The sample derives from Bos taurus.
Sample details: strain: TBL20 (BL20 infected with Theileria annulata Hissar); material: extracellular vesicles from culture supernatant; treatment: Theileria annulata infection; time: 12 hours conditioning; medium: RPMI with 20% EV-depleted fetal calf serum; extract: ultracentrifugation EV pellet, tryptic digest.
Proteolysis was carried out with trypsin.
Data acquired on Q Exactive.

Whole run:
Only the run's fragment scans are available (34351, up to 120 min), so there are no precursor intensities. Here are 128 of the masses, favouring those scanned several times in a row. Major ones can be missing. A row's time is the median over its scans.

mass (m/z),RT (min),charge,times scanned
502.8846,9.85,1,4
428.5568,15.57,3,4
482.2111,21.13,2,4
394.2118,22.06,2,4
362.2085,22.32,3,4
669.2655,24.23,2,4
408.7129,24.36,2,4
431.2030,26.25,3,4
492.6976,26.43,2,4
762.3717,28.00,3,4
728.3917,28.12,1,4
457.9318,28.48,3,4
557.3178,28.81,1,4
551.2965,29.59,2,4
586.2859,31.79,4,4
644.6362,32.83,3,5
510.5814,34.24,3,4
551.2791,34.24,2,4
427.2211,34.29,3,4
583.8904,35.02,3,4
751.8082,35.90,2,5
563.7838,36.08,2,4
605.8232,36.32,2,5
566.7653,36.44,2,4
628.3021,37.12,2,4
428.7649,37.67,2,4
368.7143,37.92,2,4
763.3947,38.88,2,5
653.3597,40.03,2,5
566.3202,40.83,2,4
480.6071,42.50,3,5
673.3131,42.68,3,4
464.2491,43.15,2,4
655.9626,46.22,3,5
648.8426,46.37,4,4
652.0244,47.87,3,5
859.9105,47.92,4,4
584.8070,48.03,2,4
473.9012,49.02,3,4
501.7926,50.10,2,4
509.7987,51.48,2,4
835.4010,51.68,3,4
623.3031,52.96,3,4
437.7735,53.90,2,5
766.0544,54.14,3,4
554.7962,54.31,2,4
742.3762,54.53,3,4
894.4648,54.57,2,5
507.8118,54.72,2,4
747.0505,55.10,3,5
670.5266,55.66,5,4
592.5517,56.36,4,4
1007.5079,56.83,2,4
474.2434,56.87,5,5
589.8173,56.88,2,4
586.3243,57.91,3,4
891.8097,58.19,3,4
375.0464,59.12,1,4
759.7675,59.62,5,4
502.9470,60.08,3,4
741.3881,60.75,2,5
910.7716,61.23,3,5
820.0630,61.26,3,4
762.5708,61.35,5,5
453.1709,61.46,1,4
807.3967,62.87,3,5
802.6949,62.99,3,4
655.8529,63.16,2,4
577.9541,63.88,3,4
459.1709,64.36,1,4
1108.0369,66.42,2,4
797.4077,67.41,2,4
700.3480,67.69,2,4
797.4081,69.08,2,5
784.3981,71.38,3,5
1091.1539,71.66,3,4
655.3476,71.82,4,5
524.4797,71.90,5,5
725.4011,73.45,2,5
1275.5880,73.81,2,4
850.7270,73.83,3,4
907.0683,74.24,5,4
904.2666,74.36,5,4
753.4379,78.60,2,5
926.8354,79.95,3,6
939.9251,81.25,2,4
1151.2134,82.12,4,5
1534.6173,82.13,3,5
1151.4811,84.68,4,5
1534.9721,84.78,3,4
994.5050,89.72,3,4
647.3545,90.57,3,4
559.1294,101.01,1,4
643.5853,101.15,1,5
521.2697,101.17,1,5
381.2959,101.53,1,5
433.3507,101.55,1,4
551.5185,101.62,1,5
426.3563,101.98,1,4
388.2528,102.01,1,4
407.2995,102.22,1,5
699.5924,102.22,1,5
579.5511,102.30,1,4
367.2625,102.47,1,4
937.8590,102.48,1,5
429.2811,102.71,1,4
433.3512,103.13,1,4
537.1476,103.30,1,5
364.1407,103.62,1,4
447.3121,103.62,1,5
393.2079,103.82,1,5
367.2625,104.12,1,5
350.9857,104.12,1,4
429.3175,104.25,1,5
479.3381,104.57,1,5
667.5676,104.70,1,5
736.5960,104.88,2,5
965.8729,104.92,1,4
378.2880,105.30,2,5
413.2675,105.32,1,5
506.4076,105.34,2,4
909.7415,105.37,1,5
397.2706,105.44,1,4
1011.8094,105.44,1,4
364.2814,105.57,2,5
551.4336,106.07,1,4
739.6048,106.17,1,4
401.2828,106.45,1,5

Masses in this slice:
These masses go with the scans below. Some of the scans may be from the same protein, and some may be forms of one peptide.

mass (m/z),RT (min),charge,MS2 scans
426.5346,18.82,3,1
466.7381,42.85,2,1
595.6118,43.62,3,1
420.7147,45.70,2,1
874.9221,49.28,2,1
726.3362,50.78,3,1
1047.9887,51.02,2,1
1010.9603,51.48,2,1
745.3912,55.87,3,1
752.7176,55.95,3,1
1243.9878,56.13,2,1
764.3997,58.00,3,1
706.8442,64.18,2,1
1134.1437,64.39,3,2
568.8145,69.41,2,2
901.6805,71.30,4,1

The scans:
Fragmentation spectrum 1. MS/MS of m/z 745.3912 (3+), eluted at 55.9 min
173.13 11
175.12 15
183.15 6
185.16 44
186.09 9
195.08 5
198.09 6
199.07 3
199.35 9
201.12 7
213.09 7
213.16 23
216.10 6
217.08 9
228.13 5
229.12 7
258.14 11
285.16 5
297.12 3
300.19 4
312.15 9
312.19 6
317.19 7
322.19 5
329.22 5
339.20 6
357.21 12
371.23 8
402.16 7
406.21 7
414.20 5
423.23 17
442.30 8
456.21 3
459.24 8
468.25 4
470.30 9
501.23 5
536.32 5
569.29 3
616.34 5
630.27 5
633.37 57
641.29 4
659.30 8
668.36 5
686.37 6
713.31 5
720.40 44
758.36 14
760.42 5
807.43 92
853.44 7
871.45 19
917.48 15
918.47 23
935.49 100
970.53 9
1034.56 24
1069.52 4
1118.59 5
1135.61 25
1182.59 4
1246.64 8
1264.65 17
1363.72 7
What each peak is: 175.12 is y1+; 322.19 is y2+; 423.23 is y3+; 536.32 is y4+; 633.37 is y5+; 317.19 is y5++; 720.40 is y6+; 807.43 is y7+; 935.49 is y8+; 468.25 is y8++; 1034.56 is y9+; 1135.61 is y10+; 1264.65 is y11+; 1363.72 is y12+; 213.16 is b2+; 300.19 is b3+; 357.21 is b4+; 470.30 is b5+; 686.37 is b7+; 871.45 is b9+; 406.21 is y3-NH3+; 616.34 is y5-NH3+; 917.48 is y8-H2O+; 918.47 is y8-NH3+; 459.24 is y8-H2O++; 1118.59 is y10-NH3+; 1246.64 is y11-H2O+; 339.20 is b4-H2O+; 668.36 is b7-H2O+; 853.44 is b9-H2O+; 1182.59 is b12-H2O+; 185.16 is a2+; 329.22 is a4+; 442.30 is a5+; 173.13 is int. IS-CO; 186.09 is int. GQ; 198.09 is int. QS-H2O; 199.07 is int. SE-H2O; 201.12 is int. IS; 216.10 is int. QS; 217.08 is int. SE; 228.13 is int. QV; 229.12 is int. VE; 258.14 is int. SGI; 285.16 is int. GQV; 312.19 is int. PIT; 402.16 is int. SEGQ; 414.20 is int. EGQV
Top candidate: IVSGISEGQVETVQSSPITFR [very strong]
Protein: Ig mu chain C region (A0A3Q1M032)

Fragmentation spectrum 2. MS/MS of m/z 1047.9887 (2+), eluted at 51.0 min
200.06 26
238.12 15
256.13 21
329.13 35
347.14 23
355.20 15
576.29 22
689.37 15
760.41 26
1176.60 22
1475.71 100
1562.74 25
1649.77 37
What each peak is: 576.29 is y5+; 689.37 is y6+; 760.41 is y7+; 1176.60 is y11+; 1475.71 is y14+; 1562.74 is y15+; 1649.77 is y16+; 347.14 is b3+; 329.13 is b3-H2O+
Top candidate: VSC(+57.02)VSSPSDESTVALGC(+57.02)LAR [strong]
Protein: Ig mu chain C region (A0A3Q1M032)

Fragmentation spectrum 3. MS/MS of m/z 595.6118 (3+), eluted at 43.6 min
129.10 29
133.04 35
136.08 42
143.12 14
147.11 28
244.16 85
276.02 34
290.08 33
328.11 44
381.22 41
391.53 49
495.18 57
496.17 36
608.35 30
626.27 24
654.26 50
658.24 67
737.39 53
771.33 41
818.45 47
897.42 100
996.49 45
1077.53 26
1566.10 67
What each peak is: 147.11 is y1+; 244.16 is y2+; 381.22 is y3+; 608.35 is y5+; 737.39 is y6+; 897.42 is y7+; 996.49 is y8+; 771.33 is b13++; 129.10 is y1-H2O+; 495.18 is b5-H2O+; 496.17 is b5-NH3+; 658.24 is b6-H2O+; 290.08 is int. C(+57.02)E; 328.11 is int. PDD; 133.04 is imm C(cam); 136.08 is imm Y
Top candidate: QGPDDYLVC(+57.02)EVQHPK [very strong]
Protein: Ig mu chain C region (A0A3Q1M032)

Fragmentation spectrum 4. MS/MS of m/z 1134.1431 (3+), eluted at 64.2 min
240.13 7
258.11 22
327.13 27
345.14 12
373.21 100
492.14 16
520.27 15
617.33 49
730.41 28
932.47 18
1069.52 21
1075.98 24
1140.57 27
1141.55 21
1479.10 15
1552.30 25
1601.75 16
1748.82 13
What each peak is: 373.21 is y3+; 520.27 is y4+; 617.33 is y5+; 730.41 is y6+; 932.47 is y8+; 1069.52 is y9+; 1140.57 is y10+; 1601.75 is y14+; 1748.82 is y15+; 1075.98 is y19++; 1479.10 is y25++; 258.11 is b3+; 345.14 is b4+; 327.13 is b4-H2O+; 492.14 is int. C(+57.02)SED
Top candidate: GEASVC(+57.02)SEDWESGEEFTC(+57.02)TVAHSDLPFPEK [strong]
Protein: Ig mu chain C region (A0A3Q1M032)

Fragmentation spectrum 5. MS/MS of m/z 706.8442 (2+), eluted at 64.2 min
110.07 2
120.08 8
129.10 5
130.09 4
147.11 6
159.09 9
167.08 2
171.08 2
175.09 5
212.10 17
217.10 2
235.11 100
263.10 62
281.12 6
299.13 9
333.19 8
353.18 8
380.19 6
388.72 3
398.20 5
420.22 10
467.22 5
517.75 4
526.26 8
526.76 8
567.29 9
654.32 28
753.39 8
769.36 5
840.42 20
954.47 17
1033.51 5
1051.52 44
What each peak is: 147.11 is y1+; 333.19 is y2+; 420.22 is y3+; 567.29 is y4+; 654.32 is y5+; 753.39 is y6+; 840.42 is y7+; 954.47 is y8+; 1051.52 is y9+; 526.26 is y9++; 263.10 is b2+; 129.10 is y1-H2O+; 130.09 is y1-NH3+; 1033.51 is y9-H2O+; 517.75 is y9-NH3++; 235.11 is a2+; 212.10 is int. PN; 281.12 is int. PNS-H2O; 299.13 is int. PNS; 398.20 is int. VPNS; 120.08 is imm F; 159.09 is imm W; 526.76 is y9++ isotope
Top candidate: DFVPNSVSFSWK [very strong]
Protein: Ig mu chain C region (A0A3Q1M032)

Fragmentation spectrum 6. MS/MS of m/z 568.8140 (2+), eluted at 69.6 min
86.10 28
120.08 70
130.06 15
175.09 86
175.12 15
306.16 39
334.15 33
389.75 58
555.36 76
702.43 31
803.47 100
What each peak is: 175.12 is y1+; 555.36 is y5+; 702.43 is y6+; 803.47 is y7+; 334.15 is b2+; 306.16 is a2+; 86.10 is imm L/I; 120.08 is imm F
Top candidate: FWTFPAVLR [very strong]
Protein: a variant or close relative of Ig mu chain C region (A0A3Q1M032)

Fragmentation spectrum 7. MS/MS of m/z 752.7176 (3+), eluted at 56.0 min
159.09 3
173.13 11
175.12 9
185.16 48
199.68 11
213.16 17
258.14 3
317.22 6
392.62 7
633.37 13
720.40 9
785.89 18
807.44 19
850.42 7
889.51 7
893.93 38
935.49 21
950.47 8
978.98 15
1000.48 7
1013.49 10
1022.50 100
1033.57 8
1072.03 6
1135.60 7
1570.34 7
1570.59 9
Relative to scan 1, the neutral mass is about 21.98 Da heavier. The peaks in common include scan 1's b2+, y1+, y5+, y6+, y7+, y8+ and y10+.
What each peak is: 175.12 is y1+; 633.37 is y5+; 720.40 is y6+; 807.44 is y7+; 935.49 is y8+; 1135.60 is y10+; 785.89 is y14++; 850.42 is y15++; 893.93 is y16++; 950.47 is y17++; 978.98 is y18++; 1022.50 is y19++; 1072.03 is y20++; 213.16 is b2+; 1013.49 is y19-H2O++; 185.16 is a2+; 258.14 is int. SGI
Top candidate: IVSGISEGQVETVQSSPITFR and a sodium ion in place of a proton (+21.982 Da), position not fixed by the fragments [strong]
Protein: Ig mu chain C region (A0A3Q1M032)

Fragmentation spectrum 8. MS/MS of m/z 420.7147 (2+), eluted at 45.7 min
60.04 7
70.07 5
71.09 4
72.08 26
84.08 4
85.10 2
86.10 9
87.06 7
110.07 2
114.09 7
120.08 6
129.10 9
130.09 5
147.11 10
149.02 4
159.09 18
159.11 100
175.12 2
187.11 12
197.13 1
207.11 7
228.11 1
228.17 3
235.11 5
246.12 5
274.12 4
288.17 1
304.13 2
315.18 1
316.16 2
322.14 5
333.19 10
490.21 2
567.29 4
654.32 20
Against scan 5, this peptide measures about 572.26 Da lighter. The peaks in common include that scan's y1+, y2+, y4+ and y5+.
What each peak is: 147.11 is y1+; 333.19 is y2+; 567.29 is y4+; 654.32 is y5+; 187.11 is b2+; 129.10 is y1-H2O+; 130.09 is y1-NH3+; 315.18 is y2-H2O+; 316.16 is y2-NH3+; 60.04 is a1+; 159.11 is a2+; 207.11 is int. SF-CO; 235.11 is int. SF; 246.12 is int. SW-CO; 274.12 is int. SW; 304.13 is int. SFS-H2O; 322.14 is int. SFS; 72.08 is imm V; 84.08 is imm K-NH3; 120.08 is imm F; 159.09 is imm W
Top candidate: SVSFSWK [strong]
Protein: Ig mu chain C region (A0A3Q1M032)

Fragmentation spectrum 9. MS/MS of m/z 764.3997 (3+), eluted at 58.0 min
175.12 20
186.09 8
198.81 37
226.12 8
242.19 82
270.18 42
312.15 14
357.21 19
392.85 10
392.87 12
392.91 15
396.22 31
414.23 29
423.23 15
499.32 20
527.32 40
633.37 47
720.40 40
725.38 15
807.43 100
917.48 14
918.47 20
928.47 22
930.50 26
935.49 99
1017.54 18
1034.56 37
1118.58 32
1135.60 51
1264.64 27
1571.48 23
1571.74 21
Relative to scan 1, this peptide measures about 57.03 Da heavier. The peaks in common include scan 1's y3+, y5+, y6+, y7+, y8+, y9+, y10+ and y11+. Shifted by that mass: that scan's b2+ to 270.18, b3+ to 357.21, b4+ to 414.23, b5+ to 527.32, b9+ to 928.47.
What each peak is: 175.12 is y1+; 423.23 is y3+; 633.37 is y5+; 720.40 is y6+; 807.43 is y7+; 935.49 is y8+; 1034.56 is y9+; 1135.60 is y10+; 1264.64 is y11+; 270.18 is b2+; 357.21 is b3+; 414.23 is b4+; 527.32 is b5+; 928.47 is b9+; 917.48 is y8-H2O+; 918.47 is y8-NH3+; 1017.54 is y9-NH3+; 1118.58 is y10-NH3+; 396.22 is b4-H2O+; 725.38 is b7-H2O+; 242.19 is a2+; 499.32 is a5+; 186.09 is int. GQ
Top candidate: (+57.02)-IVSGISEGQVETVQSSPITFR [moderate]
Protein: Ig mu chain C region (A0A3Q1M032), if the peptide is right

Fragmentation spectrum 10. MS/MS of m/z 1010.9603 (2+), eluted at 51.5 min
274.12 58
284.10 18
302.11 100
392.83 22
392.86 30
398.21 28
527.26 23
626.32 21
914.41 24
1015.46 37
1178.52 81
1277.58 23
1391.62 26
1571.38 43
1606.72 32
What each peak is: 398.21 is y3+; 527.26 is y4+; 626.32 is y5+; 914.41 is y7+; 1015.46 is y8+; 1178.52 is y9+; 1277.58 is y10+; 1391.62 is y11+; 1606.72 is y13+; 302.11 is b2+; 284.10 is b2-H2O+; 274.12 is a2+
Top candidate: DWLSQNVYTC(+57.02)QVEHNK [very strong]
Protein: Ig mu chain C region (A0A3Q1M032)

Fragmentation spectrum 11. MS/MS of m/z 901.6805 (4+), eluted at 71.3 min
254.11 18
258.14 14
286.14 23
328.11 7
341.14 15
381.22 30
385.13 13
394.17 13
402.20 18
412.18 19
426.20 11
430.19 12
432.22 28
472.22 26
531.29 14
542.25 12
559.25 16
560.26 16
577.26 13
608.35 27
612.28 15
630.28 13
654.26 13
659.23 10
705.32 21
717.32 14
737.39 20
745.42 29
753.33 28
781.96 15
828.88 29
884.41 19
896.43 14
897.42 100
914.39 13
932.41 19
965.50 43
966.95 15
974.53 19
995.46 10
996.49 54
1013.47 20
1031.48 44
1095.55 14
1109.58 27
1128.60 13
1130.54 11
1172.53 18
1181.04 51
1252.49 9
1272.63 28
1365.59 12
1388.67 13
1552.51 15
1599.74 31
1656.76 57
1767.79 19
Compared with scan 3, the neutral mass is about 1818.88 Da heavier. Shared peaks include scan 3's y3+, y5+, y6+, y7+ and y8+.
What each peak is: 381.22 is y3+; 608.35 is y5+; 737.39 is y6+; 897.42 is y7+; 996.49 is y8+; 1109.58 is y9+; 1272.63 is y10+; 1599.74 is y13+; 1656.76 is y14+; 828.88 is y14++; 1181.04 is y21++; 286.14 is b3+; 472.22 is b4+; 559.25 is b5+; 630.28 is b6+; 717.32 is b7+; 932.41 is b9+; 1031.48 is b10+; 1130.54 is b11+; 1767.79 is y15-NH3+; 884.41 is y15-NH3++; 1172.53 is y21-NH3++; 612.28 is b6-H2O+; 914.39 is b9-H2O+; 1013.47 is b10-H2O+; 258.14 is a3+; 328.11 is int. PDD; 385.13 is int. GPDD; 402.20 is int. SSQV; 430.19 is int. PSSSA; 577.26 is int. PSSSAF
Top candidate: DGLWSASSQVVLPSSSAFQGPDDYLVC(+57.02)EVQHPK [very strong]
Protein: Ig mu chain C region (A0A3Q1M032)
Another precursor seems to contribute: EIWGTDVVEYEC(+57.02)QEGYTLVGEAR, 3+, precursor 901.74. Ions: 432.22 is y4+; 531.29 is y5+; 745.42 is y7+; 965.50 is y9+

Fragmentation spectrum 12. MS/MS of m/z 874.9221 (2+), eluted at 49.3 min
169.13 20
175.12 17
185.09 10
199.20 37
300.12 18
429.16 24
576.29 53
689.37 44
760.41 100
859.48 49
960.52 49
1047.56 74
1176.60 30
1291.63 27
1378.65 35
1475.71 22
Relative to scan 2, the neutral mass is about 346.13 Da lighter. The peaks in common include scan 2's y5+, y6+, y7+, y11+ and y14+.
What each peak is: 175.12 is y1+; 576.29 is y5+; 689.37 is y6+; 760.41 is y7+; 859.48 is y8+; 960.52 is y9+; 1047.56 is y10+; 1176.60 is y11+; 1291.63 is y12+; 1378.65 is y13+; 1475.71 is y14+; 185.09 is int. SP; 300.12 is int. PSD; 429.16 is int. PSDE
Top candidate: VSSPSDESTVALGC(+57.02)LAR [very strong]
Protein: Ig mu chain C region (A0A3Q1M032)

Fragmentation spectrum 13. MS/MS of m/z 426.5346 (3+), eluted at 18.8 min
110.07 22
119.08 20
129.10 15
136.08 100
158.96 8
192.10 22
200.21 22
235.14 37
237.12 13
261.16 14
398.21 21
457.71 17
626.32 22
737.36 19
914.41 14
Against scan 10, this peptide measures about 743.32 Da lighter. Recurring here: that scan's y3+, y5+ and y7+.
What each peak is: 261.16 is y2+; 398.21 is y3+; 626.32 is y5+; 914.41 is y7+; 457.71 is y7++; 129.10 is y1-H2O+; 737.36 is y6-NH3+; 235.14 is a2+; 110.07 is imm H; 136.08 is imm Y
Top candidate: VYTC(+57.02)QVEHNK [strong]
Protein: Ig mu chain C region (A0A3Q1M032)

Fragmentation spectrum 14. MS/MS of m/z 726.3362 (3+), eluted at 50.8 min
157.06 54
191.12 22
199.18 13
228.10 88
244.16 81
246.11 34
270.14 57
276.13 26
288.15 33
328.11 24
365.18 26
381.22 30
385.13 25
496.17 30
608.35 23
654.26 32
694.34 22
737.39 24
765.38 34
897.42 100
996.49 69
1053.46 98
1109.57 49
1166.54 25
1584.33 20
Compared with scan 3, this peptide measures about 392.17 Da heavier. Recurring here: scan 3's y2+, y3+, y5+, y6+, y7+ and y8+.
What each peak is: 244.16 is y2+; 381.22 is y3+; 191.12 is y3++; 608.35 is y5+; 737.39 is y6+; 897.42 is y7+; 996.49 is y8+; 1109.57 is y9+; 694.34 is y11++; 246.11 is b3+; 157.06 is b2-H2O+; 228.10 is b3-H2O+; 276.13 is int. FQ; 328.11 is int. PDD; 385.13 is int. GPDD
Top candidate: SSAFQGPDDYLVC(+57.02)EVQHPK [very strong]
Protein: Ig mu chain C region (A0A3Q1M032)

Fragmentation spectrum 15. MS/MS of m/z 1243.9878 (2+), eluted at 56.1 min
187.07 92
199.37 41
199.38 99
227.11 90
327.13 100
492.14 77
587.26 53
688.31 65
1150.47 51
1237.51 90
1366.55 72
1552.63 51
What each peak is: 227.11 is y2+; 587.26 is y5+; 688.31 is y6+; 1150.47 is y10+; 1237.51 is y11+; 1366.55 is y12+; 1552.63 is y13+; 187.07 is b2+; 327.13 is b4-H2O+; 492.14 is int. C(+57.02)SED
Top candidate: GEASVC(+57.02)SEDWESGEEFTC(+57.02)TVAH [strong]
Protein: Ig mu chain C region (A0A3Q1M032)

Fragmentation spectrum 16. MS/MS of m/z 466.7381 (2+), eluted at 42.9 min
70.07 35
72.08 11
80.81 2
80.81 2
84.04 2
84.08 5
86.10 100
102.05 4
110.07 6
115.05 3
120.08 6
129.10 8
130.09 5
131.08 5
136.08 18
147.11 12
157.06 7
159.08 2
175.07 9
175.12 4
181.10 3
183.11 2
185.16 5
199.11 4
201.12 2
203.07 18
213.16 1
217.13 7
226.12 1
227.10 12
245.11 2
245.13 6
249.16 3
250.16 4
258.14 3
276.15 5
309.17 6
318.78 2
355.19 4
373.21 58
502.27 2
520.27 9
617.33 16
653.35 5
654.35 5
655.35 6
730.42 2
Relative to scan 4, this peptide measures about 2467.95 Da lighter. Shared peaks include scan 4's y3+, y4+, y5+ and y6+.
What each peak is: 147.11 is y1+; 276.15 is y2+; 373.21 is y3+; 520.27 is y4+; 617.33 is y5+; 309.17 is y5++; 730.42 is y6+; 203.07 is b2+; 129.10 is y1-H2O+; 130.09 is y1-NH3+; 258.14 is y2-H2O+; 355.19 is y3-H2O+; 502.27 is y4-H2O+; 175.07 is a2+; 199.11 is int. PE-CO; 217.13 is int. PF-CO; 227.10 is int. PE; 245.13 is int. PF; 70.07 is imm P; 84.04 is imm E-H2O; 84.08 is imm K-NH3; 86.10 is imm L/I; 102.05 is imm E; 120.08 is imm F
Top candidate: SDLPFPEK [very strong]
Protein: Ig mu chain C region (A0A3Q1M032)

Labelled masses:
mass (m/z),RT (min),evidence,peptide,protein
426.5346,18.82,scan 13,VYTC(+57.02)QVEHNK,Ig mu chain C region (A0A3Q1M032)
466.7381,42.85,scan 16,SDLPFPEK,Ig mu chain C region (A0A3Q1M032)
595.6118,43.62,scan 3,QGPDDYLVC(+57.02)EVQHPK,Ig mu chain C region (A0A3Q1M032)
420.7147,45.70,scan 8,SVSFSWK,Ig mu chain C region (A0A3Q1M032)
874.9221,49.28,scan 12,VSSPSDESTVALGC(+57.02)LAR,Ig mu chain C region (A0A3Q1M032)
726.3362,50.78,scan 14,SSAFQGPDDYLVC(+57.02)EVQHPK,Ig mu chain C region (A0A3Q1M032)
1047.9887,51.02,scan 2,VSC(+57.02)VSSPSDESTVALGC(+57.02)LAR,Ig mu chain C region (A0A3Q1M032)
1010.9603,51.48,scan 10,DWLSQNVYTC(+57.02)QVEHNK,Ig mu chain C region (A0A3Q1M032)
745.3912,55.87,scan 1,IVSGISEGQVETVQSSPITFR,Ig mu chain C region (A0A3Q1M032)
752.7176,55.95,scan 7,IVSGISEGQVETVQSSPITFR with a sodium ion in place of a proton (+21.982 Da) (unlocalised),Ig mu chain C region (A0A3Q1M032)
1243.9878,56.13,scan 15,GEASVC(+57.02)SEDWESGEEFTC(+57.02)TVAH,Ig mu chain C region (A0A3Q1M032)
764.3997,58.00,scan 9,(+57.02)-IVSGISEGQVETVQSSPITFR (uncertain),"Ig mu chain C region (A0A3Q1M032), if the peptide is right"
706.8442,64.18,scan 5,DFVPNSVSFSWK,Ig mu chain C region (A0A3Q1M032)
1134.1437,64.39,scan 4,GEASVC(+57.02)SEDWESGEEFTC(+57.02)TVAHSDLPFPEK,Ig mu chain C region (A0A3Q1M032)
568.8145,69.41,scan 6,FWTFPAVLR,a variant or close relative of Ig mu chain C region (A0A3Q1M032)
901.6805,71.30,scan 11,DGLWSASSQVVLPSSSAFQGPDDYLVC(+57.02)EVQHPK,Ig mu chain C region (A0A3Q1M032)

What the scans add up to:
- Scans 1, 2, 3, 4, 5, 6, 7, 8, 10, 11, 12, 13, 14, 15 and 16: 14 peptides of Ig mu chain C region (A0A3Q1M032) or of its close relatives. Scan 9 may belong here too.